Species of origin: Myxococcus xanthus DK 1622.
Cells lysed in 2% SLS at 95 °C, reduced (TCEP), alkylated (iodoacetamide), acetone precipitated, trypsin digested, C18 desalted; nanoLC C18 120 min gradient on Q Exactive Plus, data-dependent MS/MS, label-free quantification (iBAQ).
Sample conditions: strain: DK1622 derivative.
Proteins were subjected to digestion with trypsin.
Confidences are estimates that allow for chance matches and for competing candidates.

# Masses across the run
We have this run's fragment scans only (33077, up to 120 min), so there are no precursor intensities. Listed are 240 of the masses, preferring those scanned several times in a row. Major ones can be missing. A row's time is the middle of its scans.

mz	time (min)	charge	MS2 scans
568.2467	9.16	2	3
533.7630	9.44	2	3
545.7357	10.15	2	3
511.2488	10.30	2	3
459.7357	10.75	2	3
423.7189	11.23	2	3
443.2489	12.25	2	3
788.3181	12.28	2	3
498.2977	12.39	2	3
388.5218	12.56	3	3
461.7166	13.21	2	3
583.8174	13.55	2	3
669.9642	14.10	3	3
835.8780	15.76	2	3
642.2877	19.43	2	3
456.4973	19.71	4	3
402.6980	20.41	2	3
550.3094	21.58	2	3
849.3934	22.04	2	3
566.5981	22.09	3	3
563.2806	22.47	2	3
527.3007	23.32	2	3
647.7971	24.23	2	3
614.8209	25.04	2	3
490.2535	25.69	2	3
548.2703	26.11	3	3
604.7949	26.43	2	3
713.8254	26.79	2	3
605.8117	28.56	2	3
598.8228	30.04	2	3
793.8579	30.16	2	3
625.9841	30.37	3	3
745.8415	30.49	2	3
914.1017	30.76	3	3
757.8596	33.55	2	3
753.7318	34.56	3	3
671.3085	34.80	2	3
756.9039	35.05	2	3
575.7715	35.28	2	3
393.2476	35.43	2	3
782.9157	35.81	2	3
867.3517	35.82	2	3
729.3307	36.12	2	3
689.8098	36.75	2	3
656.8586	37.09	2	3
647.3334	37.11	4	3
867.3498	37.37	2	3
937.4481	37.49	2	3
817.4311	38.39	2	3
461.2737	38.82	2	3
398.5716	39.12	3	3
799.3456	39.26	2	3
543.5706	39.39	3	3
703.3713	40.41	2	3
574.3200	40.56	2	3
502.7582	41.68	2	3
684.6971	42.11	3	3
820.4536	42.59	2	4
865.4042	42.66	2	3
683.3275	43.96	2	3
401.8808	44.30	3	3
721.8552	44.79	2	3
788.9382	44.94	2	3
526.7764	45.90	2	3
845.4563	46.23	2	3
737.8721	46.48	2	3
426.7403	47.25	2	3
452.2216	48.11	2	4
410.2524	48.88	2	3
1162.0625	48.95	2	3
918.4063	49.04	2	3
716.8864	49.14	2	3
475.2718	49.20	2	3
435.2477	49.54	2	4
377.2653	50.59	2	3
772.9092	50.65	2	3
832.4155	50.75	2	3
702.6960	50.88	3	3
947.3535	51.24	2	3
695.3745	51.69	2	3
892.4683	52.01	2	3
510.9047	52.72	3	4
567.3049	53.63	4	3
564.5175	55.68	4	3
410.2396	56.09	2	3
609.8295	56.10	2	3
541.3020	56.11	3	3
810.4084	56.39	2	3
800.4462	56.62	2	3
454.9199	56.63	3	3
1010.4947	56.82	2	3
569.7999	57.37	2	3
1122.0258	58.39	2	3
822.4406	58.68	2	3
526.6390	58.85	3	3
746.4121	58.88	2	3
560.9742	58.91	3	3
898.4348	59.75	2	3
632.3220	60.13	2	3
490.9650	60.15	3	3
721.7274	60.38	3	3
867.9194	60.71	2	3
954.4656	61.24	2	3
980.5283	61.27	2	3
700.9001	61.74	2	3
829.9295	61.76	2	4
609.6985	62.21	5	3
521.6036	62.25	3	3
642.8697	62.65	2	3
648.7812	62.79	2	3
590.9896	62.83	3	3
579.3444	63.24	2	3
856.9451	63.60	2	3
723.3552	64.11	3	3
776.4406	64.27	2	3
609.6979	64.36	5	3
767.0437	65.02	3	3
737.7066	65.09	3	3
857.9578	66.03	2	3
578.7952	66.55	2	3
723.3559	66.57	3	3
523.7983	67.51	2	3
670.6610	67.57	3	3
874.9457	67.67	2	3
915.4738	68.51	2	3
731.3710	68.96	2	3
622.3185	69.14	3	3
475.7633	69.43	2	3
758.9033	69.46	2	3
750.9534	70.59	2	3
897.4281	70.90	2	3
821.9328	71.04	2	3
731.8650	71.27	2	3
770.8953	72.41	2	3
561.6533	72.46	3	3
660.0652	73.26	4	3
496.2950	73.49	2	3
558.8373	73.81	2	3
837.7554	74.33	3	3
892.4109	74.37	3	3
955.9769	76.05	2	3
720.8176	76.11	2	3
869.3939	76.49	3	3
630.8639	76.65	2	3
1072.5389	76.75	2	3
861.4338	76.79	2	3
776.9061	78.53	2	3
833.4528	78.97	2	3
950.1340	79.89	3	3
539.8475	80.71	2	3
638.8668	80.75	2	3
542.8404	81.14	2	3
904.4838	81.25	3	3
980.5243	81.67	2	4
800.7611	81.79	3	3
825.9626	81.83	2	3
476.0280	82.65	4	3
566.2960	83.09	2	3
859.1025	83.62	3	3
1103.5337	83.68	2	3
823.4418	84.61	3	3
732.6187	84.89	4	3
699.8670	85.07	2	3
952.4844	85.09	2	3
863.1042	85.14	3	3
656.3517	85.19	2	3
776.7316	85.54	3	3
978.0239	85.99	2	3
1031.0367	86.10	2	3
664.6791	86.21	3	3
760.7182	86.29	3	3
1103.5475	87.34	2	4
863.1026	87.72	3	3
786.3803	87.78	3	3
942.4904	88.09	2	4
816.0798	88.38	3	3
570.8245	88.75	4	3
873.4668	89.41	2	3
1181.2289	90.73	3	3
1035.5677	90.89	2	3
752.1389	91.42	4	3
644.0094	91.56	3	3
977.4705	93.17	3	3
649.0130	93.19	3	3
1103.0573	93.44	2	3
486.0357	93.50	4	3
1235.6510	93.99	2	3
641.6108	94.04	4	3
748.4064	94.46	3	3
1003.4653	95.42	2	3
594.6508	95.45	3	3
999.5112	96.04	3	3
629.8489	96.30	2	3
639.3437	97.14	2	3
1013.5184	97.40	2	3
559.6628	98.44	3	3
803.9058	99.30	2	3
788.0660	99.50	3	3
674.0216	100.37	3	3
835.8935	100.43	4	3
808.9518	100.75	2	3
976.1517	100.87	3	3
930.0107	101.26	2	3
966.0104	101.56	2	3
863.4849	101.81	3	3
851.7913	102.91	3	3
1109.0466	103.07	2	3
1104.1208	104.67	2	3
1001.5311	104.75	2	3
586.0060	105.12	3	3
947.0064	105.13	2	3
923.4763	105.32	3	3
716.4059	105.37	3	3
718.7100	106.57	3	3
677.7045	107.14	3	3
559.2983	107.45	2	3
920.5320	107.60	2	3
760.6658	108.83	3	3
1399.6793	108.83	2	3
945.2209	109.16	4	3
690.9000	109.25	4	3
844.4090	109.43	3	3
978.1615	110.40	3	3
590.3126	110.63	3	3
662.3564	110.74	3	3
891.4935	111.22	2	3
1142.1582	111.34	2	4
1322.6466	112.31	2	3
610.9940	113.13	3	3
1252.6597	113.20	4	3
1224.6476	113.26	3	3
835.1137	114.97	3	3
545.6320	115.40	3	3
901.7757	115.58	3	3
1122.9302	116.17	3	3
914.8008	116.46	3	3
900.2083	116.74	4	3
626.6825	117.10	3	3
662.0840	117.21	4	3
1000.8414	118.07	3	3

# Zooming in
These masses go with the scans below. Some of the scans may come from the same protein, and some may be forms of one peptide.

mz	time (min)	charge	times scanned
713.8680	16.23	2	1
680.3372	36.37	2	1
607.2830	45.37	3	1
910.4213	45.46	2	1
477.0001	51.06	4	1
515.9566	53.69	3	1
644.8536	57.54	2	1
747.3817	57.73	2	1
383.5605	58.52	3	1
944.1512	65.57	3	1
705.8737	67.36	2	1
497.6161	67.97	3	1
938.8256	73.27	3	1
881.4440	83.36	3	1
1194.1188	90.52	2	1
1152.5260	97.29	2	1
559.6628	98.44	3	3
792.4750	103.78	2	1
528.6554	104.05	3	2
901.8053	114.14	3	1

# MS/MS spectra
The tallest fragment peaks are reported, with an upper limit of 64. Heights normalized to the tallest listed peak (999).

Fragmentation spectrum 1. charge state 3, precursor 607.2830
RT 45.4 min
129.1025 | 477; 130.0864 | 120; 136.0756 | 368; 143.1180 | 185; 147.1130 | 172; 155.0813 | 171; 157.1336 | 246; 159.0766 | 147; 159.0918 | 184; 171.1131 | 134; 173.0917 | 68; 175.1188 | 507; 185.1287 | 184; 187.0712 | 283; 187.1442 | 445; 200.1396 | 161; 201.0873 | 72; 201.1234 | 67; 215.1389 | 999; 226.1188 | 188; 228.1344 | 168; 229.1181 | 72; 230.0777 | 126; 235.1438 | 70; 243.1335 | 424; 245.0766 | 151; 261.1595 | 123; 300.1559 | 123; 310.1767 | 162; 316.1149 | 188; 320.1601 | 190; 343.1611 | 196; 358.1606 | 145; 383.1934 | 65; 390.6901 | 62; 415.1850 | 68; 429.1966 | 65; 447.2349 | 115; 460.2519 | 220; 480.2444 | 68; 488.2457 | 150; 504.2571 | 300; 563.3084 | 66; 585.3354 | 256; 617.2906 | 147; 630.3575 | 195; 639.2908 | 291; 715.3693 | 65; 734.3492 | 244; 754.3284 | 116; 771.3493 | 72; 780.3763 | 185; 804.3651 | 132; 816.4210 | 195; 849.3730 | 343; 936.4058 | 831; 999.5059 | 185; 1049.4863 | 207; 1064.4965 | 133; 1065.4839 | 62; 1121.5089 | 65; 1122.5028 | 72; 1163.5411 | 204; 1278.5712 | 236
Rank 1: IEDALDNLSDTEGHYK (prob. 99%)
Source protein: MJ0042 family finger-like domain/tetratricopeptide repeat protein (MXAN_1942, Q1DAZ3)
Peak annotations:
m/z 147.11: y1
m/z 310.18: y2
m/z 447.23: y3
m/z 504.26: y4
m/z 734.35: y6
m/z 849.37: y7
m/z 936.41: y8
m/z 1049.49: y9
m/z 1163.54: y10
m/z 1278.57: y11
m/z 243.13: b2
m/z 358.16: b3
m/z 429.20: b4
m/z 771.35: b7
m/z 129.10: y1-18
m/z 130.09: y1-17
m/z 639.29: b6-18
m/z 754.33: b7-17
m/z 215.14: a2
m/z 157.13: int(AL-28)
m/z 159.08: int(DA-28)
m/z 185.13: int(AL)
m/z 187.07: int(DA)
m/z 200.14: int(NL-28)
m/z 201.12: int(LS)
m/z 228.13: int(NL)
m/z 229.12: int(LD)
m/z 230.08: int(DN)
m/z 245.08: int(ED)
m/z 300.16: int(DAL)
m/z 316.11: int(EDA)
m/z 343.16: int(LDN)
m/z 415.19: int(DALD)
m/z 136.08: immonium Y

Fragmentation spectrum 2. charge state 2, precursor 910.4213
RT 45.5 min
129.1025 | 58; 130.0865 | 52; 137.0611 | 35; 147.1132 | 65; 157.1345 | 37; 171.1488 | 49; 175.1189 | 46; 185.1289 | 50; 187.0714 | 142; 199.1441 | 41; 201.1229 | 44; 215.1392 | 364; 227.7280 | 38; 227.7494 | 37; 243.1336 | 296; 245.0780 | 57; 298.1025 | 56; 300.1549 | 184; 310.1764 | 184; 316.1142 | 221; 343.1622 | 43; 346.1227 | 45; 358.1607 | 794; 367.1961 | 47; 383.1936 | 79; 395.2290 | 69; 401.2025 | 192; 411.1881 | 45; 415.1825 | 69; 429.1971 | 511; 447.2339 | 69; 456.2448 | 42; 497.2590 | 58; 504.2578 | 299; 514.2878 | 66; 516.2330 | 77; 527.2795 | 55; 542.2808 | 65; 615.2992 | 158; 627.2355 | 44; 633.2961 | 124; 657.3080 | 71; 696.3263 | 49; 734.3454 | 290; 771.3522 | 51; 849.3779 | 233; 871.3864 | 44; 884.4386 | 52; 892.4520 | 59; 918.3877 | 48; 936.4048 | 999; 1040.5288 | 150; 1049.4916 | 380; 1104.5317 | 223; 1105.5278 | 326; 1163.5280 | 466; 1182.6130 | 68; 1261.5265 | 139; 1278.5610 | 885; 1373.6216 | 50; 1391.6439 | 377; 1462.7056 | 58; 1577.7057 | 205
Same neutral mass as scan 1, at another charge and at about the same time. The peaks in common include that scan's y3, y4, y6, y7, y8, y9, y10 and y11.
Rank 1: IEDALDNLSDTEGHYK (prob. 99%)
Source protein: MJ0042 family finger-like domain/tetratricopeptide repeat protein (MXAN_1942, Q1DAZ3)
Peak annotations:
m/z 147.11: y1
m/z 310.18: y2
m/z 447.23: y3
m/z 504.26: y4
m/z 633.30: y5
m/z 734.35: y6
m/z 849.38: y7
m/z 936.40: y8
m/z 1049.49: y9
m/z 1163.53: y10
m/z 1278.56: y11
m/z 1391.64: y12
m/z 696.33: y12^2
m/z 1577.71: y14
m/z 243.13: b2
m/z 358.16: b3
m/z 429.20: b4
m/z 542.28: b5
m/z 657.31: b6
m/z 771.35: b7
m/z 884.44: b8
m/z 1373.62: b13
m/z 129.10: y1-18
m/z 130.09: y1-17
m/z 918.39: y8-18
m/z 1261.53: y11-17
m/z 411.19: b4-18
m/z 215.14: a2
m/z 401.20: a4
m/z 514.29: a5
m/z 157.13: int(AL-28)
m/z 185.13: int(AL)
m/z 187.07: int(DA)
m/z 201.12: int(LS)
m/z 245.08: int(ED)
m/z 298.10: int(EDA-18)
m/z 300.15: int(DAL)
m/z 316.11: int(EDA)
m/z 343.16: int(LDN)
m/z 346.12: int(DTE)
m/z 415.18: int(DALD)
m/z 456.24: int(LDNL)

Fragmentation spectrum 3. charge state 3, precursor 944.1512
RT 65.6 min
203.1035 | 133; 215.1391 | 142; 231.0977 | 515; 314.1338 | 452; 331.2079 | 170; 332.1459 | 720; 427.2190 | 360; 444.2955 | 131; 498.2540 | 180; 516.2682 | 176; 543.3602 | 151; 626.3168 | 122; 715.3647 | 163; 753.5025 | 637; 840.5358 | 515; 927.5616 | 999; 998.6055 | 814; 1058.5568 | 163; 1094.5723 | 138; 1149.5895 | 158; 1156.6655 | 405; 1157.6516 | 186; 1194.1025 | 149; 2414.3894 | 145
Rank 1: TETLAQAPLKTEDEM(+15.99)GTASSPIVLGVR (prob. 90%)
Source protein: Peptidase, M50A (S2P protease) subfamily (MXAN_2557, Q1D997)
Peak annotations:
m/z 331.21: y3
m/z 444.30: y4
m/z 543.36: y5
m/z 753.50: y7
m/z 840.54: y8
m/z 927.56: y9
m/z 998.61: y10
m/z 1156.67: y12
m/z 1058.56: y20^2
m/z 231.10: b2
m/z 332.15: b3
m/z 516.27: b5
m/z 715.36: b7
m/z 1194.10: b23^2
m/z 1149.59: y22-17^2
m/z 314.13: b3-18
m/z 427.22: b4-18
m/z 498.25: b5-18
m/z 626.32: b6-18
m/z 203.10: a2
m/z 215.14: int(TL)

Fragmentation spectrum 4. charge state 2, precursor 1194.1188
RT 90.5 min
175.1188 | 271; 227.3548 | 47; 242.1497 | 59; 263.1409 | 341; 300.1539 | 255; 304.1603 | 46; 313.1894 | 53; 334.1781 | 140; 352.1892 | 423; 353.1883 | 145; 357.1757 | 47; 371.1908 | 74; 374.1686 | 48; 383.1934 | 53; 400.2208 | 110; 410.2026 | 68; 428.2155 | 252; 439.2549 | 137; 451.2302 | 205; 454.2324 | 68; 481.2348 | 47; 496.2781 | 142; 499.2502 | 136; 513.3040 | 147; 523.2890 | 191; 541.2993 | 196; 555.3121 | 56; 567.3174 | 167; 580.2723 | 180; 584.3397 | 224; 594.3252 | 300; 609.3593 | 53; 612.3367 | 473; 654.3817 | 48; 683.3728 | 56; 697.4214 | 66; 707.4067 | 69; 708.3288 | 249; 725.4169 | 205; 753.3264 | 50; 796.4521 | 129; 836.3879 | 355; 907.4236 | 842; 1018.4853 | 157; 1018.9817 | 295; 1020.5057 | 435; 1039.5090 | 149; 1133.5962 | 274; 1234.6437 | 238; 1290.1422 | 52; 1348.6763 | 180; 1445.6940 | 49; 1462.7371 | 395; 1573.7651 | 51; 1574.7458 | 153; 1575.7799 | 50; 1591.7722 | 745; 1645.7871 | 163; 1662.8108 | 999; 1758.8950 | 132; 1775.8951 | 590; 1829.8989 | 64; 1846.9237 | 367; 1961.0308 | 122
Rank 1: AGLGELALAENNTLLAQQEFER (prob. 99%)
Source protein: MJ0042 family finger-like domain/tetratricopeptide repeat protein (MXAN_1942, Q1DAZ3)
Peak annotations:
m/z 175.12: y1
m/z 304.16: y2
m/z 451.23: y3
m/z 580.27: y4
m/z 708.33: y5
m/z 836.39: y6
m/z 907.42: y7
m/z 1020.51: y8
m/z 1133.60: y9
m/z 1234.64: y10
m/z 1348.68: y11
m/z 1462.74: y12
m/z 1591.77: y13
m/z 1662.81: y14
m/z 1775.90: y15
m/z 1846.92: y16
m/z 242.15: b3
m/z 428.22: b5
m/z 541.30: b6
m/z 612.34: b7
m/z 725.42: b8
m/z 796.45: b9
m/z 1445.69: y12-17
m/z 1573.77: y13-18
m/z 1574.75: y13-17
m/z 1645.79: y14-17
m/z 1829.90: y16-17
m/z 410.20: b5-18
m/z 523.29: b6-18
m/z 594.33: b7-18
m/z 707.41: b8-18
m/z 400.22: a5
m/z 513.30: a6
m/z 584.34: a7
m/z 697.42: a8
m/z 300.15: int(LGE)
m/z 313.19: int(LAQ)
m/z 357.18: int(GLGE)
m/z 371.19: int(GELA)

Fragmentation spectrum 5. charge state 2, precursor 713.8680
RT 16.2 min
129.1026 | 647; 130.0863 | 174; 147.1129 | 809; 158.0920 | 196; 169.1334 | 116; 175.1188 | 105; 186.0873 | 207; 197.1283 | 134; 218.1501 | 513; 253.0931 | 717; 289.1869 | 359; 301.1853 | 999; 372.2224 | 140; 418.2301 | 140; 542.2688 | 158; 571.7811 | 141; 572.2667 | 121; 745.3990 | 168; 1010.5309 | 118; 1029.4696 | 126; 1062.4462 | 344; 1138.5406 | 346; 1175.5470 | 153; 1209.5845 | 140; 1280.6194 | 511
Rank 1: NAEARPQLEEAAK (prob. 99%)
Source protein: MJ0042 family finger-like domain/tetratricopeptide repeat protein (MXAN_1942, Q1DAZ3)
Peak annotations:
m/z 147.11: y1
m/z 218.15: y2
m/z 289.19: y3
m/z 418.23: y4
m/z 186.09: b2
m/z 542.27: b5
m/z 1138.54: b10
m/z 1209.58: b11
m/z 1280.62: b12
m/z 129.10: y1-18
m/z 130.09: y1-17
m/z 158.09: a2

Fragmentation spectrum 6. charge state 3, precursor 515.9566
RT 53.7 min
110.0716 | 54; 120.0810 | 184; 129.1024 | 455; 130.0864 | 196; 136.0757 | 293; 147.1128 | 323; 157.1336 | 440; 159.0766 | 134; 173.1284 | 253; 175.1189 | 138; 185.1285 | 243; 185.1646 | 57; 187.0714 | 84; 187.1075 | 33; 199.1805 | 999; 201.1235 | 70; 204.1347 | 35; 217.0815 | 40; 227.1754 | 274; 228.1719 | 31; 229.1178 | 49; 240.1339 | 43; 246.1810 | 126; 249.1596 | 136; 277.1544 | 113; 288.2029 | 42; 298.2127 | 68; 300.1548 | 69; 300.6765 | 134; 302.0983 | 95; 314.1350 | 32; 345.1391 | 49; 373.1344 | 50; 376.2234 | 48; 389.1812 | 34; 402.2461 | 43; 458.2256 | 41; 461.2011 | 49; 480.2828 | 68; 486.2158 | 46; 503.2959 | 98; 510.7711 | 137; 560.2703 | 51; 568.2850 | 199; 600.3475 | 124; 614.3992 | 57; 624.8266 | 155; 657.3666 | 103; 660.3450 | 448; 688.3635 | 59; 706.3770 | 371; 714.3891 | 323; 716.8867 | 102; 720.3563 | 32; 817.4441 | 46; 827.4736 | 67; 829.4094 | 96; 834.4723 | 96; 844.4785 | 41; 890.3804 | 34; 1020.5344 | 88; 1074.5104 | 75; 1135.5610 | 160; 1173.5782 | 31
Rank 1: IIALDGEKPESFVK (prob. 99%)
Source protein: Peptidase, M50A (S2P protease) subfamily (MXAN_2557, Q1D997)
Peak annotations:
m/z 147.11: y1
m/z 246.18: y2
m/z 480.28: y4
m/z 706.38: y6
m/z 834.47: y7
m/z 1020.53: y9
m/z 510.77: y9^2
m/z 1135.56: y10
m/z 568.29: y10^2
m/z 624.83: y11^2
m/z 660.35: y12^2
m/z 716.89: y13^2
m/z 227.18: b2
m/z 298.21: b3
m/z 129.10: y1-18
m/z 130.09: y1-17
m/z 228.17: y2-18
m/z 376.22: y3-17
m/z 688.36: y6-18
m/z 817.44: y7-17
m/z 199.18: a2
m/z 157.13: int(IA-28)
m/z 159.08: int(GE-28)
m/z 185.13: int(IA)
m/z 187.07: int(GE)
m/z 201.12: int(LD-28)
m/z 217.08: int(ES)
m/z 229.12: int(LD)
m/z 300.15: int(ALD)
m/z 302.10: int(DGE)
m/z 314.14: int(PES)
m/z 461.20: int(PESF)
m/z 560.27: int(PESFV)
m/z 120.08: immonium F
Probable second peptide in the scan: LYVSEQLGGPSQLR (3+, m/z 516.28): y1 175.12, b2 277.15, y2 288.20, y4 503.30, y5 600.35, y6 657.37, y7 714.39, b6 720.36, y8 827.47

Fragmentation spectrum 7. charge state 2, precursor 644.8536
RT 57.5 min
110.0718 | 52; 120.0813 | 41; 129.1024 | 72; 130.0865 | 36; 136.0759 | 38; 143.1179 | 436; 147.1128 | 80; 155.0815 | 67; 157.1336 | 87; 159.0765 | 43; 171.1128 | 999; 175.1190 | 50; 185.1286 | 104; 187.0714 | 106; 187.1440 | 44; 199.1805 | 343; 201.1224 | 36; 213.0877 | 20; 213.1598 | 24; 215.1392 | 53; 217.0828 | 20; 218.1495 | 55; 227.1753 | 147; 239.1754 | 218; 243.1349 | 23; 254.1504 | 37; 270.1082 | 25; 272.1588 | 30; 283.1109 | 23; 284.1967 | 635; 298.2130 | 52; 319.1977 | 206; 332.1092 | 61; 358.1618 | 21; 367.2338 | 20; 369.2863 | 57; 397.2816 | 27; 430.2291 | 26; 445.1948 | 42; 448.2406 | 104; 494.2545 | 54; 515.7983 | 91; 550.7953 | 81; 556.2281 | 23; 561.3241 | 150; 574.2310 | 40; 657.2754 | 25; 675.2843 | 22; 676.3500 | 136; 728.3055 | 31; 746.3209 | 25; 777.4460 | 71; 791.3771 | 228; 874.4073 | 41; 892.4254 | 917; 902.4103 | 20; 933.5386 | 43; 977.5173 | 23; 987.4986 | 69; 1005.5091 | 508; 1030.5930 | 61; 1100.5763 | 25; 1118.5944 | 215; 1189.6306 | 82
Rank 1: VALLTDDLETAK (prob. 99%)
Source protein: MJ0042 family finger-like domain/tetratricopeptide repeat protein (MXAN_1942, Q1DAZ3)
Peak annotations:
m/z 147.11: y1
m/z 218.15: y2
m/z 319.20: y3
m/z 448.24: y4
m/z 561.32: y5
m/z 676.35: y6
m/z 791.38: y7
m/z 892.43: y8
m/z 1005.51: y9
m/z 1118.59: y10
m/z 1189.63: y11
m/z 171.11: b2
m/z 284.20: b3
m/z 397.28: b4
m/z 129.10: y1-18
m/z 130.09: y1-17
m/z 201.12: y2-17
m/z 430.23: y4-18
m/z 874.41: y8-18
m/z 987.50: y9-18
m/z 494.25: y9-18^2
m/z 1100.58: y10-18
m/z 550.80: y10-18^2
m/z 143.12: a2
m/z 369.29: a4
m/z 157.13: int(AL-28)
m/z 185.13: int(AL)
m/z 187.14: int(LT-28)
m/z 199.18: int(LL-28)
m/z 215.14: int(LT)
m/z 217.08: int(TD)
m/z 227.18: int(LL)
m/z 243.13: int(LE)
m/z 298.21: int(ALL)
m/z 332.11: int(TDD)
m/z 358.16: int(DLE)
m/z 445.19: int(LTDD)

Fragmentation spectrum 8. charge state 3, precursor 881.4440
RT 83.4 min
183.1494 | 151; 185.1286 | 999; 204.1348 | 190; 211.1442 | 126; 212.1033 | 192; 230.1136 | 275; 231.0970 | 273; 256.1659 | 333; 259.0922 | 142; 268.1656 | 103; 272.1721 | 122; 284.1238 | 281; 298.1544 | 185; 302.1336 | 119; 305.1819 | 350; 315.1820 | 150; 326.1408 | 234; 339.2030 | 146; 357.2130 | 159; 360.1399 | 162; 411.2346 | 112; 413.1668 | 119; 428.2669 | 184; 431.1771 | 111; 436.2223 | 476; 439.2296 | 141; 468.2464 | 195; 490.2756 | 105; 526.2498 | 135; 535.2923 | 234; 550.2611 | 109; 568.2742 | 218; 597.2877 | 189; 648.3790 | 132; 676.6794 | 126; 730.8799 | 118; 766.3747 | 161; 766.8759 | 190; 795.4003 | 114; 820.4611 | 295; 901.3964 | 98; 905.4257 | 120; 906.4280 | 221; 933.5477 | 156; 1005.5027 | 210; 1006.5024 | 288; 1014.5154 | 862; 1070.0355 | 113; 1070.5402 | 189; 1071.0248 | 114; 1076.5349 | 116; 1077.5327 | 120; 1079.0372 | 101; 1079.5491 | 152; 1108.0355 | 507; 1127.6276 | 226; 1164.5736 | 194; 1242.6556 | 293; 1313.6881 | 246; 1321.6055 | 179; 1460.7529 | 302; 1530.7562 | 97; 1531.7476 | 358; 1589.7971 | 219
Rank 1: ALATEEPNNLEFADGHITALVMTGK (prob. 99%)
Source protein: MJ0042 family finger-like domain/tetratricopeptide repeat protein (MXAN_1942, Q1DAZ3)
Peak annotations:
m/z 204.13: y2
m/z 305.18: y3
m/z 436.22: y4
m/z 535.29: y5
m/z 648.38: y6
m/z 820.46: y8
m/z 933.55: y9
m/z 1127.63: y11
m/z 1242.66: y12
m/z 1313.69: y13
m/z 1460.75: y14
m/z 730.88: y14^2
m/z 1589.80: y15
m/z 795.40: y15^2
m/z 1014.52: y19^2
m/z 1079.04: y20^2
m/z 185.13: b2
m/z 256.17: b3
m/z 357.21: b4
m/z 1005.50: y19-18^2
m/z 1070.04: y20-18^2
m/z 339.20: b4-18
m/z 468.25: b5-18
m/z 597.29: b6-18
m/z 212.10: int(PN)
m/z 231.10: int(TE)
m/z 259.09: int(EE)
m/z 284.12: int(ATE-18)
m/z 302.13: int(ATE)
m/z 360.14: int(TEE)
m/z 431.18: int(ATEE)
m/z 439.23: int(PNNL)
m/z 568.27: int(PNNLE)
m/z 1070.54: y20-18^2+i

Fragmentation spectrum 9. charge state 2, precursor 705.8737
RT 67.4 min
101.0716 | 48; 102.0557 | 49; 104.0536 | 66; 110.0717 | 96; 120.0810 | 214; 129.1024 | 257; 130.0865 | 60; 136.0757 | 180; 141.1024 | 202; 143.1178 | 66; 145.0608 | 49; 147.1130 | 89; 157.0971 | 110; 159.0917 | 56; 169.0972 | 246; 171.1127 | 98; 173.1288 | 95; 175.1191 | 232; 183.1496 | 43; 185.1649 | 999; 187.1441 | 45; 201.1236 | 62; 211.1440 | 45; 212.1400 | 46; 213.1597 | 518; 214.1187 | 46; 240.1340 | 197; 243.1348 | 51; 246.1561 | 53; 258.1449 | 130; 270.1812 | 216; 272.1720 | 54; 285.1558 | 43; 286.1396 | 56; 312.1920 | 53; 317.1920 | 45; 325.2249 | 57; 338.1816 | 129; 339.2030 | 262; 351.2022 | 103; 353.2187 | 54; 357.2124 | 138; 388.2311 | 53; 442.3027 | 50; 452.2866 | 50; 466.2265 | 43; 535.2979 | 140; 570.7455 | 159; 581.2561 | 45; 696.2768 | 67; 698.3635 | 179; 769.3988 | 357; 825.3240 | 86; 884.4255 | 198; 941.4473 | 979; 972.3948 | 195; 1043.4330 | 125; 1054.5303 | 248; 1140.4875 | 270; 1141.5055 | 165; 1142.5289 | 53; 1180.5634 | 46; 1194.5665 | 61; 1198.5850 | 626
Rank 1: VLGSIGDAYFAAAR (prob. 99%)
Source protein: MJ0042 family finger-like domain/tetratricopeptide repeat protein (MXAN_1942, Q1DAZ3)
Peak annotations:
m/z 175.12: y1
m/z 246.16: y2
m/z 317.19: y3
m/z 388.23: y4
m/z 535.30: y5
m/z 698.36: y6
m/z 769.40: y7
m/z 884.43: y8
m/z 941.45: y9
m/z 1054.53: y10
m/z 1198.59: y12
m/z 213.16: b2
m/z 270.18: b3
m/z 357.21: b4
m/z 1180.56: y12-18
m/z 339.20: b4-18
m/z 452.29: b5-18
m/z 185.16: a2
m/z 143.12: int(LG-28)
m/z 145.06: int(GS)
m/z 171.11: int(LG)
m/z 173.13: int(SI-28)
m/z 201.12: int(SI)
m/z 214.12: int(AAA)
m/z 240.13: int(LGS-18)
m/z 258.14: int(LGS)
m/z 286.14: int(IGD)
m/z 120.08: immonium F
m/z 136.08: immonium Y

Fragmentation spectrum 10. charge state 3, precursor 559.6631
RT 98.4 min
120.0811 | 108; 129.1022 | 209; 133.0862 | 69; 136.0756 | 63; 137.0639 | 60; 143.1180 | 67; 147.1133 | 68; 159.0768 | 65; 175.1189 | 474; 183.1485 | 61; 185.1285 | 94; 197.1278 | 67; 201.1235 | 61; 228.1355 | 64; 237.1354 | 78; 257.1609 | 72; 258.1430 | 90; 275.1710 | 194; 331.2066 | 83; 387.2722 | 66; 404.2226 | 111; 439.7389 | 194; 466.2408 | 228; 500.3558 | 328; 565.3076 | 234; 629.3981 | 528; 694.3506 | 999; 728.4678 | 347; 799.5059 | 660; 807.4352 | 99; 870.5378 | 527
Rank 1: HVASAVELAAVELLVR (prob. 99%)
Source protein: MJ0042 family finger-like domain/tetratricopeptide repeat protein (MXAN_1942, Q1DAZ3)
Peak annotations:
m/z 175.12: y1
m/z 387.27: y3
m/z 500.36: y4
m/z 629.40: y5
m/z 728.47: y6
m/z 799.51: y7
m/z 870.54: y8
m/z 237.14: b2
m/z 466.24: b5
m/z 565.31: b6
m/z 694.35: b7
m/z 807.44: b8
m/z 404.22: b8^2
m/z 439.74: b9^2
m/z 257.16: y2-17
m/z 159.08: int(AS)
m/z 185.13: int(LA)
m/z 258.14: int(VAS)

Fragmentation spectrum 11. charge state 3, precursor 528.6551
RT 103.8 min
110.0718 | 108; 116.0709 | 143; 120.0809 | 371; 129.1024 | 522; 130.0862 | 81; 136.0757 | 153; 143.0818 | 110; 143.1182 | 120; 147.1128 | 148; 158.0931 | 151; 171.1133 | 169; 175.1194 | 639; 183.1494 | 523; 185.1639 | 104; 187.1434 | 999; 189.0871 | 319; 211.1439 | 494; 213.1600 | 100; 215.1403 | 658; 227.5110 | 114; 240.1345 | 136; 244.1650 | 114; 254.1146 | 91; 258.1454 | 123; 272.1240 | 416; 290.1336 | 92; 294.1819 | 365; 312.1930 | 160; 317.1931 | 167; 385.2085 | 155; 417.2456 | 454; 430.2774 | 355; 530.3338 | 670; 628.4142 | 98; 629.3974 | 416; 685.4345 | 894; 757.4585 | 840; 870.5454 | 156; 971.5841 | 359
Rank 1: STTIPITLGAVLLER (prob. 90%)
Source protein: MJ0042 family finger-like domain/tetratricopeptide repeat protein (MXAN_1942, Q1DAZ3)
Peak annotations:
m/z 175.12: y1
m/z 417.25: y3
m/z 530.33: y4
m/z 629.40: y5
m/z 757.46: y7
m/z 870.55: y8
m/z 971.58: y9
m/z 189.09: b2
m/z 290.13: b3
m/z 158.09: y1-17
m/z 272.12: b3-18
m/z 385.21: b4-18
m/z 294.18: int(TIP-18)
m/z 312.19: int(TIP)

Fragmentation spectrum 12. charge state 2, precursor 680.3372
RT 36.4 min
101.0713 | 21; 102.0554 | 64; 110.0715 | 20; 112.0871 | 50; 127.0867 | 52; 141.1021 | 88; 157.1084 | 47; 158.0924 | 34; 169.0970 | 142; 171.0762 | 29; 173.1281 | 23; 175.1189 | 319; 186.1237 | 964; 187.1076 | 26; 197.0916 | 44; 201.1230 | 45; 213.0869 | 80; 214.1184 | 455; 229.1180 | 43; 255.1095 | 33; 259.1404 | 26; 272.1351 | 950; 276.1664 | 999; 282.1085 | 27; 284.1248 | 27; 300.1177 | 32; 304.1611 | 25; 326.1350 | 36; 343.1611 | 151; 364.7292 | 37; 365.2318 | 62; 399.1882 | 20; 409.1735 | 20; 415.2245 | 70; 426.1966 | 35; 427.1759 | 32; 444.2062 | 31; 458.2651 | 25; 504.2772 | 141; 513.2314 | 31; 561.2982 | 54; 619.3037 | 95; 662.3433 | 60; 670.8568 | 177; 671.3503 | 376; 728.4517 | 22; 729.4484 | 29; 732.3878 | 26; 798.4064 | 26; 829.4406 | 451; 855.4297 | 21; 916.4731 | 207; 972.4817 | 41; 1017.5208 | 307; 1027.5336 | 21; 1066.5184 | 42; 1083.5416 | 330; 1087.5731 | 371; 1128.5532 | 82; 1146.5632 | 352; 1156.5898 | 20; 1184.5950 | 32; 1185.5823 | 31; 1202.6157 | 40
Rank 1: NVETSPIDTVER (prob. 90%)
Source protein: Peptidase, M50A (S2P protease) subfamily (MXAN_2557, Q1D997)
Peak annotations:
m/z 175.12: y1
m/z 304.16: y2
m/z 504.28: y4
m/z 619.30: y5
m/z 732.39: y6
m/z 829.44: y7
m/z 415.22: y7^2
m/z 916.47: y8
m/z 1017.52: y9
m/z 1146.56: y10
m/z 214.12: b2
m/z 343.16: b3
m/z 444.21: b4
m/z 157.11: y1-18
m/z 158.09: y1-17
m/z 1128.55: y10-18
m/z 197.09: b2-17
m/z 326.14: b3-17
m/z 426.20: b4-18
m/z 513.23: b5-18
m/z 186.12: a2
m/z 173.13: int(TV-28)
m/z 201.12: int(TV)
m/z 229.12: int(VE)
m/z 102.06: immonium E
m/z 112.09: immonium R-17

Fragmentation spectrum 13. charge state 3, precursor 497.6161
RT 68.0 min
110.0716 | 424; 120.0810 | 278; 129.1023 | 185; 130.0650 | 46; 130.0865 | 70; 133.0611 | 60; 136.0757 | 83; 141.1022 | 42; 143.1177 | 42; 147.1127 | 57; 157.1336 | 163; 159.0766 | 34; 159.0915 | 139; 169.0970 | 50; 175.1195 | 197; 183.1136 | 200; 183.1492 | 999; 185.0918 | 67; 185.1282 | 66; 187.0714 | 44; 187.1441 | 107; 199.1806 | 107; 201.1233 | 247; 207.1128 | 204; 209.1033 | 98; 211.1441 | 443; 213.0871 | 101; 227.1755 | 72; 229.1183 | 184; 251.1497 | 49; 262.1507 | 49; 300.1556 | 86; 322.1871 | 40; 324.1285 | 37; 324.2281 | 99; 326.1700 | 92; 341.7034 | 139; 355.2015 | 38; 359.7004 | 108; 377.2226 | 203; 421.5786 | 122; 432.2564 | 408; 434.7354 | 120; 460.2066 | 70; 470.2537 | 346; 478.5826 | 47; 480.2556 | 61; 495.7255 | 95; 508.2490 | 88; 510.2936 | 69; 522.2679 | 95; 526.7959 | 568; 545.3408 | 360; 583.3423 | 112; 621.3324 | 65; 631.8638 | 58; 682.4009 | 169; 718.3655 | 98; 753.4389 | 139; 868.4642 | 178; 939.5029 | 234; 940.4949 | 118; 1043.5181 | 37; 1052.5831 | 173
Rank 1: LDPILADAHLGLSR (prob. 99%)
Source protein: MJ0042 family finger-like domain/tetratricopeptide repeat protein (MXAN_1942, Q1DAZ3)
Peak annotations:
m/z 175.12: y1
m/z 262.15: y2
m/z 432.26: y4
m/z 545.34: y5
m/z 682.40: y6
m/z 341.70: y6^2
m/z 753.44: y7
m/z 377.22: y7^2
m/z 868.46: y8
m/z 434.74: y8^2
m/z 939.50: y9
m/z 470.25: y9^2
m/z 1052.58: y10
m/z 526.80: y10^2
m/z 583.34: y11^2
m/z 631.86: y12^2
m/z 421.58: y12^3
m/z 229.12: b2
m/z 326.17: b3
m/z 201.12: a2
m/z 157.13: int(LA-28)
m/z 159.08: int(AD-28)
m/z 183.15: int(PI-28)
m/z 185.09: int(DP-28)
m/z 185.13: int(LA)
m/z 187.07: int(AD)
m/z 199.18: int(IL-28)
m/z 209.10: int(AH)
m/z 211.14: int(PI)
m/z 213.09: int(DP)
m/z 227.18: int(IL)
m/z 251.15: int(HL)
m/z 300.16: int(LAD)
m/z 322.19: int(AHL)
m/z 324.13: int(DAH)
m/z 324.23: int(PIL)
m/z 510.29: int(PILAD)
m/z 110.07: immonium H

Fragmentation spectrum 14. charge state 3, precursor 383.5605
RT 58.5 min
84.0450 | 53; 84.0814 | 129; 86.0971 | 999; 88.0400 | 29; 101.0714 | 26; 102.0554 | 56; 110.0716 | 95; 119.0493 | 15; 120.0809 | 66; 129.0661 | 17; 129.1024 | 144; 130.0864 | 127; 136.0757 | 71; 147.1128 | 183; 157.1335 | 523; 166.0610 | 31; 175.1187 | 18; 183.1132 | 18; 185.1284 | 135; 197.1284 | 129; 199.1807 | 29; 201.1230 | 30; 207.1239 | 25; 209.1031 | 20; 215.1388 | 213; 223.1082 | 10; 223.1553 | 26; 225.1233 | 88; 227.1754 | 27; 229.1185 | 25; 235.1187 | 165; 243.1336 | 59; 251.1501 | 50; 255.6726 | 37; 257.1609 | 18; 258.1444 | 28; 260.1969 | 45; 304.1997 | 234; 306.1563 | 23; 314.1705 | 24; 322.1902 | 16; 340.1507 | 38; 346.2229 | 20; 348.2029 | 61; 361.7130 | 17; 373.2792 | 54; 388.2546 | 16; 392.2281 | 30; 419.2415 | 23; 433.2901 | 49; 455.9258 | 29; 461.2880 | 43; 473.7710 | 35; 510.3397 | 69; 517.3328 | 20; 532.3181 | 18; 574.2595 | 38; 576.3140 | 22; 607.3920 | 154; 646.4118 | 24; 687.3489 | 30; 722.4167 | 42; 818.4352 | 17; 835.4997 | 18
Rank 1: ALELDPHLLK (prob. 99%)
Source protein: MJ0042 family finger-like domain/tetratricopeptide repeat protein (MXAN_1942, Q1DAZ3)
Peak annotations:
m/z 147.11: y1
m/z 260.20: y2
m/z 373.28: y3
m/z 510.34: y4
m/z 255.67: y4^2
m/z 607.39: y5
m/z 304.20: y5^2
m/z 722.42: y6
m/z 361.71: y6^2
m/z 835.50: y7
m/z 185.13: b2
m/z 314.17: b3
m/z 129.10: y1-18
m/z 130.09: y1-17
m/z 473.77: y8-18^2
m/z 157.13: a2
m/z 199.18: int(LL-28)
m/z 201.12: int(LD-28)
m/z 207.12: int(PH-28)
m/z 215.14: int(LE-28)
m/z 223.16: int(HL-28)
m/z 225.12: int(LE-18)
m/z 227.18: int(LL)
m/z 229.12: int(LD)
m/z 235.12: int(PH)
m/z 243.13: int(LE)
m/z 251.15: int(HL)
m/z 348.20: int(PHL)
m/z 461.29: int(PHLL)
m/z 84.05: immonium E-18
m/z 84.08: immonium K-17
m/z 86.10: immonium L/I
m/z 88.04: immonium D
m/z 102.06: immonium E
m/z 110.07: immonium H

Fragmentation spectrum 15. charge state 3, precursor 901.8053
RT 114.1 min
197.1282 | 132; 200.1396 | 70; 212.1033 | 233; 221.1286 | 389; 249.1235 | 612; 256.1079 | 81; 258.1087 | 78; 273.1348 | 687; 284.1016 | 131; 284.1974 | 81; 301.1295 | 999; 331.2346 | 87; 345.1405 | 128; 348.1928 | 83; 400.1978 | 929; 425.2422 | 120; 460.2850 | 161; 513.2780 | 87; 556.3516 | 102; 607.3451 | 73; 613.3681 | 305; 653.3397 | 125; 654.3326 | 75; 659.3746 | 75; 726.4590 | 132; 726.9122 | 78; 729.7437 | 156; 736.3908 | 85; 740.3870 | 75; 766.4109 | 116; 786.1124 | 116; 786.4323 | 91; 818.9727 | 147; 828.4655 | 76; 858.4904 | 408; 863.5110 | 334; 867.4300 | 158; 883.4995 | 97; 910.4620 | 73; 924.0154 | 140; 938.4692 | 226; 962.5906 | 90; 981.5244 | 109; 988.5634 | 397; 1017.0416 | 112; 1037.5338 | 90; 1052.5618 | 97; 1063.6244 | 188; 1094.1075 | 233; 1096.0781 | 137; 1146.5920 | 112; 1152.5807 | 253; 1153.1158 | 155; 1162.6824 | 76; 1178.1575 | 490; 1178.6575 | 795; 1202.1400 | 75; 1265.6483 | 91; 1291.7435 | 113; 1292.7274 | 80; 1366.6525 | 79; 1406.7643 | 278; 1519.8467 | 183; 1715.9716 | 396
Rank 1: NWVLSAADMPVLDEVTVHLGPGAALK (prob. 90%)
Source protein: Peptidase, M50A (S2P protease) subfamily (MXAN_2557, Q1D997)
Peak annotations:
m/z 331.23: y3
m/z 556.35: y6
m/z 613.37: y7
m/z 726.46: y8
m/z 863.51: y9
m/z 962.59: y10
m/z 1063.62: y11
m/z 1162.68: y12
m/z 1291.74: y13
m/z 1406.76: y14
m/z 1519.85: y15
m/z 1715.97: y17
m/z 858.49: y17^2
m/z 924.02: y18^2
m/z 981.52: y19^2
m/z 1017.04: y20^2
m/z 1052.56: y21^2
m/z 1096.08: y22^2
m/z 1202.14: y24^2
m/z 301.13: b2
m/z 400.20: b3
m/z 513.28: b4
m/z 284.10: b2-17
m/z 653.34: b6-18
m/z 654.33: b6-17
m/z 1037.53: b19-17^2
m/z 273.13: a2
m/z 197.13: int(PV)
m/z 212.10: int(GPG)
m/z 258.11: int(AAD)
m/z 345.14: int(SAAD)
m/z 425.24: int(PVLD)

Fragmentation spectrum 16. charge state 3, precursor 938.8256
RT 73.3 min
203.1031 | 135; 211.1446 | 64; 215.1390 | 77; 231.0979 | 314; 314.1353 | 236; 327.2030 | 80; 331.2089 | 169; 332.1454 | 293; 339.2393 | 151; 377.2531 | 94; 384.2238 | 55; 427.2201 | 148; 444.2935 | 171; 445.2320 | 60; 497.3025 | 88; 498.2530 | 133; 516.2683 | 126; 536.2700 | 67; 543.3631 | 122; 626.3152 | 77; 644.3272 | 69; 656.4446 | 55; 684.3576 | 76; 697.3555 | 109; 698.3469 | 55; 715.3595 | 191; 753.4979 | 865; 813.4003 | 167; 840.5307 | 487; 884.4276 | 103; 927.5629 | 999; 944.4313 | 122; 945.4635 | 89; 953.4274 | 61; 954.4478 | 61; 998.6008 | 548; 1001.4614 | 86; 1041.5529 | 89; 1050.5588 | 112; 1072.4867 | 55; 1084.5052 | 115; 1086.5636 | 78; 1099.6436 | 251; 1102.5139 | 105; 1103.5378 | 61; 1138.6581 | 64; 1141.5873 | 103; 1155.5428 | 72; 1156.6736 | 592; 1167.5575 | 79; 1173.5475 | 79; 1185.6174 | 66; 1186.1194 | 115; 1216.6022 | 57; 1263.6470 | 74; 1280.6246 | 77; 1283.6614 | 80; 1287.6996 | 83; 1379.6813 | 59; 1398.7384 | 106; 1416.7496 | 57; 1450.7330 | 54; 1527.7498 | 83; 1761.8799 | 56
Compared with scan 3, the neutral mass is about 15.98 Da lighter. Shared peaks include scan 3's y3, y4, y5, y7, y8, y9, y10 and y12. Moved by the same mass, divided by the ion's charge: scan 3's y20^2 to 1050.56.
Rank 1: TETLAQAPLKTEDEMGTASSPIVLGVR (prob. 99%)
Source protein: Peptidase, M50A (S2P protease) subfamily (MXAN_2557, Q1D997)
Peak annotations:
m/z 331.21: y3
m/z 444.29: y4
m/z 543.36: y5
m/z 656.44: y6
m/z 753.50: y7
m/z 377.25: y7^2
m/z 840.53: y8
m/z 927.56: y9
m/z 998.60: y10
m/z 1099.64: y11
m/z 1156.67: y12
m/z 1287.70: y13
m/z 1416.75: y14
m/z 1761.88: y17
m/z 1050.56: y20^2
m/z 1185.62: y23^2
m/z 231.10: b2
m/z 332.15: b3
m/z 445.23: b4
m/z 516.27: b5
m/z 644.33: b6
m/z 715.36: b7
m/z 1527.75: b14
m/z 1138.66: y12-18
m/z 1041.55: y20-18^2
m/z 1141.59: y22-17^2
m/z 314.14: b3-18
m/z 427.22: b4-18
m/z 498.25: b5-18
m/z 626.32: b6-18
m/z 697.36: b7-18
m/z 698.35: b7-17
m/z 203.10: a2
m/z 211.14: int(PL)
m/z 215.14: int(TL)
m/z 339.24: int(PLK)
m/z 384.22: int(LAQA)
m/z 684.36: int(PLKTED)
m/z 1186.12: y23^2+i

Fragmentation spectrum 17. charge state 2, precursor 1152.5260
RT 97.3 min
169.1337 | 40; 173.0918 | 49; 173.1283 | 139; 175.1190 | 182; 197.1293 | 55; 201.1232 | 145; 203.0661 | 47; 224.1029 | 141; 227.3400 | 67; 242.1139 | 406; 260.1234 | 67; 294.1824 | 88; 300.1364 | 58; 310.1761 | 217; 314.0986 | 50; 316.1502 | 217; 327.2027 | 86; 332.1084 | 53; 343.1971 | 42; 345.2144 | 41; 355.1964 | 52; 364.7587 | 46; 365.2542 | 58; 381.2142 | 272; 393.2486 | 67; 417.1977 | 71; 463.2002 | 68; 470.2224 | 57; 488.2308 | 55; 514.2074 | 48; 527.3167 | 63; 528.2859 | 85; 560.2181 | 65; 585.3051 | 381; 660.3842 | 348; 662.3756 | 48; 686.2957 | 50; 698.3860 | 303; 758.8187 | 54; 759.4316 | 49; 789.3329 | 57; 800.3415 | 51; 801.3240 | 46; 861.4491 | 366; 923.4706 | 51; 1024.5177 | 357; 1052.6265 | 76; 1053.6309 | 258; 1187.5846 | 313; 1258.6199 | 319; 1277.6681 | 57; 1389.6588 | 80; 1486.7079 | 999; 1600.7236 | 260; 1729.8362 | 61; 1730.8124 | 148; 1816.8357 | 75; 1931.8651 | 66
Rank 1: ATSLDSENPMAYYYLGFAYK (prob. 99%)
Source protein: MJ0042 family finger-like domain/tetratricopeptide repeat protein (MXAN_1942, Q1DAZ3)
Peak annotations:
m/z 310.18: y2
m/z 381.21: y3
m/z 528.29: y4
m/z 585.31: y5
m/z 698.39: y6
m/z 861.45: y7
m/z 1024.52: y8
m/z 1187.58: y9
m/z 1258.62: y10
m/z 1389.66: y11
m/z 1486.71: y12
m/z 1600.72: y13
m/z 1816.84: y15
m/z 1931.87: y16
m/z 173.09: b2
m/z 260.12: b3
m/z 488.23: b5
m/z 242.11: b3-18
m/z 355.20: b4-18
m/z 470.22: b5-18
m/z 686.30: b7-18
m/z 800.34: b8-18
m/z 801.32: b8-17
m/z 173.13: int(SL-28)
m/z 201.12: int(SL)
m/z 203.07: int(DS)
m/z 300.14: int(PMA)
m/z 314.10: int(DSE-18)
m/z 316.15: int(SLD)
m/z 332.11: int(DSE)
m/z 417.20: int(TSLD)
m/z 463.20: int(PMAY)
m/z 789.33: int(PMAYYY)

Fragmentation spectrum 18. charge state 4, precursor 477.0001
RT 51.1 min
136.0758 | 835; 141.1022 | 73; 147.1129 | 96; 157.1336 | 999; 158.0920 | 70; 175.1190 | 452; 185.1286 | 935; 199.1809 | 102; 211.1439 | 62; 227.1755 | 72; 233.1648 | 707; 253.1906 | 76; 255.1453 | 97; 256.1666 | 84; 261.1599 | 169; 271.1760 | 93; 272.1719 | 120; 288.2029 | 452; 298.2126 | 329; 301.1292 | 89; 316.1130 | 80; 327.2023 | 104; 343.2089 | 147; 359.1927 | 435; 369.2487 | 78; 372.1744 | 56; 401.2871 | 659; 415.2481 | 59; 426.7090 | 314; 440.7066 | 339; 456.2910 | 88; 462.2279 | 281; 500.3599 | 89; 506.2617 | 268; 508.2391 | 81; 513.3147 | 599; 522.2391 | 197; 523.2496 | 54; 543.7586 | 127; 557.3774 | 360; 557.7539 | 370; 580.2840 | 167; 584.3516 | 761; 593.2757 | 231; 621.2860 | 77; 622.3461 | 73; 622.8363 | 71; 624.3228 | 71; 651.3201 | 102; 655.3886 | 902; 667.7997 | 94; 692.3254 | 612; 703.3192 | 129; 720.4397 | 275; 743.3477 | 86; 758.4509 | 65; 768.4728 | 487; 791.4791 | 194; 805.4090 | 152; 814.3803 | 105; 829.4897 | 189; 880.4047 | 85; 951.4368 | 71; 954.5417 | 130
Rank 1: APNRPDYHYAYGVILR (prob. 99%)
Source protein: MJ0042 family finger-like domain/tetratricopeptide repeat protein (MXAN_1942, Q1DAZ3)
Peak annotations:
m/z 175.12: y1
m/z 288.20: y2
m/z 401.29: y3
m/z 500.36: y4
m/z 557.38: y5
m/z 720.44: y6
m/z 791.48: y7
m/z 954.54: y8
m/z 651.32: b6
m/z 814.38: b7
m/z 951.44: b8
m/z 557.75: b9^2
m/z 372.17: b9^3
m/z 593.28: b10^2
m/z 703.32: b12^2
m/z 158.09: y1-17
m/z 271.18: y2-17
m/z 141.10: a2
m/z 255.15: a3
m/z 580.28: int(PNRPD)
m/z 743.35: int(PNRPDY)
m/z 136.08: immonium Y

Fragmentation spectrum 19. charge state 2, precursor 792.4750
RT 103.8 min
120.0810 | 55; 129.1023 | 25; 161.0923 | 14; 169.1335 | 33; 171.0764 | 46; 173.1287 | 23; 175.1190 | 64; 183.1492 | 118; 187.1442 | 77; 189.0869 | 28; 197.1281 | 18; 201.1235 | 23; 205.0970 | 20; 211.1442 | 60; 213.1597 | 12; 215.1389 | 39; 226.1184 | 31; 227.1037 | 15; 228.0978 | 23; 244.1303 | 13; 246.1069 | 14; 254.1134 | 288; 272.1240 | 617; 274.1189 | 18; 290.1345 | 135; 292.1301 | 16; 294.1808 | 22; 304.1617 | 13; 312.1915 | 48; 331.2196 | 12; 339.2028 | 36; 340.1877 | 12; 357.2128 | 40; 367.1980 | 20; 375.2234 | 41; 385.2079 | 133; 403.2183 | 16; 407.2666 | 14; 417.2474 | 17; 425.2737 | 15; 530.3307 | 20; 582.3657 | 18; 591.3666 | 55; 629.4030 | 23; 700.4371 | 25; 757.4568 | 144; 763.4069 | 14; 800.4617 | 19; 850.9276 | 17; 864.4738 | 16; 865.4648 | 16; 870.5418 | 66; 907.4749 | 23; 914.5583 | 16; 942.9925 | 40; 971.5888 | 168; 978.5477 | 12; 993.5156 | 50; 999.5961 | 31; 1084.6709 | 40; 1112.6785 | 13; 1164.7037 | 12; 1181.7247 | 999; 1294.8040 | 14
Same neutral mass as scan 11, in a different charge state and at about the same time. Shared peaks include scan 11's b3, y1, y3, y4, y5, y7, y8 and y9.
Rank 1: STTIPITLGAVLLER (prob. 99%)
Source protein: MJ0042 family finger-like domain/tetratricopeptide repeat protein (MXAN_1942, Q1DAZ3)
Peak annotations:
m/z 175.12: y1
m/z 304.16: y2
m/z 417.25: y3
m/z 530.33: y4
m/z 629.40: y5
m/z 700.44: y6
m/z 757.46: y7
m/z 870.54: y8
m/z 971.59: y9
m/z 1084.67: y10
m/z 1181.72: y11
m/z 591.37: y11^2
m/z 1294.80: y12
m/z 189.09: b2
m/z 290.13: b3
m/z 403.22: b4
m/z 1164.70: y11-17
m/z 582.37: y11-18^2
m/z 171.08: b2-18
m/z 272.12: b3-18
m/z 385.21: b4-18
m/z 161.09: a2
m/z 375.22: a4
m/z 183.15: int(IP-28)
m/z 187.14: int(TI-28)
m/z 197.13: int(TI-18)
m/z 211.14: int(IP)
m/z 213.16: int(VL)
m/z 215.14: int(TI)
m/z 294.18: int(TIP-18)
m/z 312.19: int(TIP)
m/z 425.27: int(TIPI)

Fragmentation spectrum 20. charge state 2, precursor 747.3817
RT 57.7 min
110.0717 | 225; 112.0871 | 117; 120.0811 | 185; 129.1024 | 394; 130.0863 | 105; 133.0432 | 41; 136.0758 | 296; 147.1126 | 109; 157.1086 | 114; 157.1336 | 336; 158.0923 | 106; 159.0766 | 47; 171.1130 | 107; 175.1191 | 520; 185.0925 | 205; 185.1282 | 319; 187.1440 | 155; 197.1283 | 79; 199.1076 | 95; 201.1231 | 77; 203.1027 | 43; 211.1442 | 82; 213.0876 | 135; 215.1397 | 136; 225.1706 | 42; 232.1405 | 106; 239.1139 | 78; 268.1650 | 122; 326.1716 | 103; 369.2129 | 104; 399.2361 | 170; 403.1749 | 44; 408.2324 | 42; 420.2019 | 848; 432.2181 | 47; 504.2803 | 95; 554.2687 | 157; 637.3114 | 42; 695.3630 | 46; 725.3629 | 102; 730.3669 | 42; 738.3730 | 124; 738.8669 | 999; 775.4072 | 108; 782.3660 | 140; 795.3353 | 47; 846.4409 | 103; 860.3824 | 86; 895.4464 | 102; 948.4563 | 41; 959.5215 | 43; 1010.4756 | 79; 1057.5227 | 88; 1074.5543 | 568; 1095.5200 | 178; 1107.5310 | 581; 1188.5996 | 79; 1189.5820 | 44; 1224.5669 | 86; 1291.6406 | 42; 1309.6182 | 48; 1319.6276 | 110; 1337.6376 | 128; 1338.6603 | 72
Rank 1: RLEFTQALDNMR (prob. 99%)
Source protein: MJ0042 family finger-like domain/tetratricopeptide repeat protein (MXAN_1942, Q1DAZ3)
Peak annotations:
m/z 175.12: y1
m/z 420.20: y3
m/z 948.46: y8
m/z 1095.52: y9
m/z 1224.57: y10
m/z 1337.64: y11
m/z 399.24: b3
m/z 775.41: b6
m/z 846.44: b7
m/z 959.52: b8
m/z 1074.55: b9
m/z 1188.60: b10
m/z 1319.63: b11
m/z 157.11: y1-18
m/z 158.09: y1-17
m/z 403.17: y3-17
m/z 1057.52: b9-17
m/z 1291.64: a11
m/z 738.37: prec-18^2
m/z 738.87: prec-17^2
m/z 157.13: int(AL-28)
m/z 185.13: int(AL)
m/z 112.09: immonium R-17
m/z 120.08: immonium F

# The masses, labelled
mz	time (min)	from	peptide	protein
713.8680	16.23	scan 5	NAEARPQLEEAAK	MJ0042 family finger-like domain/tetratricopeptide repeat protein (Q1DAZ3)
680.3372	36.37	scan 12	NVETSPIDTVER	Peptidase, M50A (S2P protease) subfamily (Q1D997)
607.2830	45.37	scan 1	IEDALDNLSDTEGHYK	MJ0042 family finger-like domain/tetratricopeptide repeat protein (Q1DAZ3)
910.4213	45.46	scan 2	IEDALDNLSDTEGHYK	MJ0042 family finger-like domain/tetratricopeptide repeat protein (Q1DAZ3)
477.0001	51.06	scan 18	APNRPDYHYAYGVILR	MJ0042 family finger-like domain/tetratricopeptide repeat protein (Q1DAZ3)
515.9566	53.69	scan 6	IIALDGEKPESFVK	Peptidase, M50A (S2P protease) subfamily (Q1D997)
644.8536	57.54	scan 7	VALLTDDLETAK	MJ0042 family finger-like domain/tetratricopeptide repeat protein (Q1DAZ3)
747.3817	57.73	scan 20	RLEFTQALDNMR	MJ0042 family finger-like domain/tetratricopeptide repeat protein (Q1DAZ3)
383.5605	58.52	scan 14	ALELDPHLLK	MJ0042 family finger-like domain/tetratricopeptide repeat protein (Q1DAZ3)
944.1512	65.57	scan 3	TETLAQAPLKTEDEM(+15.99)GTASSPIVLGVR	Peptidase, M50A (S2P protease) subfamily (Q1D997)
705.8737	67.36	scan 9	VLGSIGDAYFAAAR	MJ0042 family finger-like domain/tetratricopeptide repeat protein (Q1DAZ3)
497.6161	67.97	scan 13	LDPILADAHLGLSR	MJ0042 family finger-like domain/tetratricopeptide repeat protein (Q1DAZ3)
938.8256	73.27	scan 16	TETLAQAPLKTEDEMGTASSPIVLGVR	Peptidase, M50A (S2P protease) subfamily (Q1D997)
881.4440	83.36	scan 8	ALATEEPNNLEFADGHITALVMTGK	MJ0042 family finger-like domain/tetratricopeptide repeat protein (Q1DAZ3)
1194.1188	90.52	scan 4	AGLGELALAENNTLLAQQEFER	MJ0042 family finger-like domain/tetratricopeptide repeat protein (Q1DAZ3)
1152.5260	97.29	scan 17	ATSLDSENPMAYYYLGFAYK	MJ0042 family finger-like domain/tetratricopeptide repeat protein (Q1DAZ3)
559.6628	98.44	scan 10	HVASAVELAAVELLVR	MJ0042 family finger-like domain/tetratricopeptide repeat protein (Q1DAZ3)
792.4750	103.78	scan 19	STTIPITLGAVLLER	MJ0042 family finger-like domain/tetratricopeptide repeat protein (Q1DAZ3)
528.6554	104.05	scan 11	STTIPITLGAVLLER	MJ0042 family finger-like domain/tetratricopeptide repeat protein (Q1DAZ3)
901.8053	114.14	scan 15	NWVLSAADMPVLDEVTVHLGPGAALK	Peptidase, M50A (S2P protease) subfamily (Q1D997)

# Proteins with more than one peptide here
- Scans 1, 2, 4, 5, 7, 8, 9, 10, 11, 13, 14, 17, 18, 19 and 20: 13 peptides of MJ0042 family finger-like domain/tetratricopeptide repeat protein (MXAN_1942, Q1DAZ3). These scans cover residues 1060-1075, 1162-1186, 1214-1229, 1255-1267, 1277-1298, 1302-1327, 1333-1342, 1375-1389, 1423-1434, 1440-1455, 1514-1527 and 1572-1591 of its 1628 residues.
- Scans 3, 6, 12, 15 and 16: 4 peptides of Peptidase, M50A (S2P protease) subfamily (MXAN_2557, Q1D997). These scans cover residues 206-217, 344-357 and 382-434 of its 555 residues.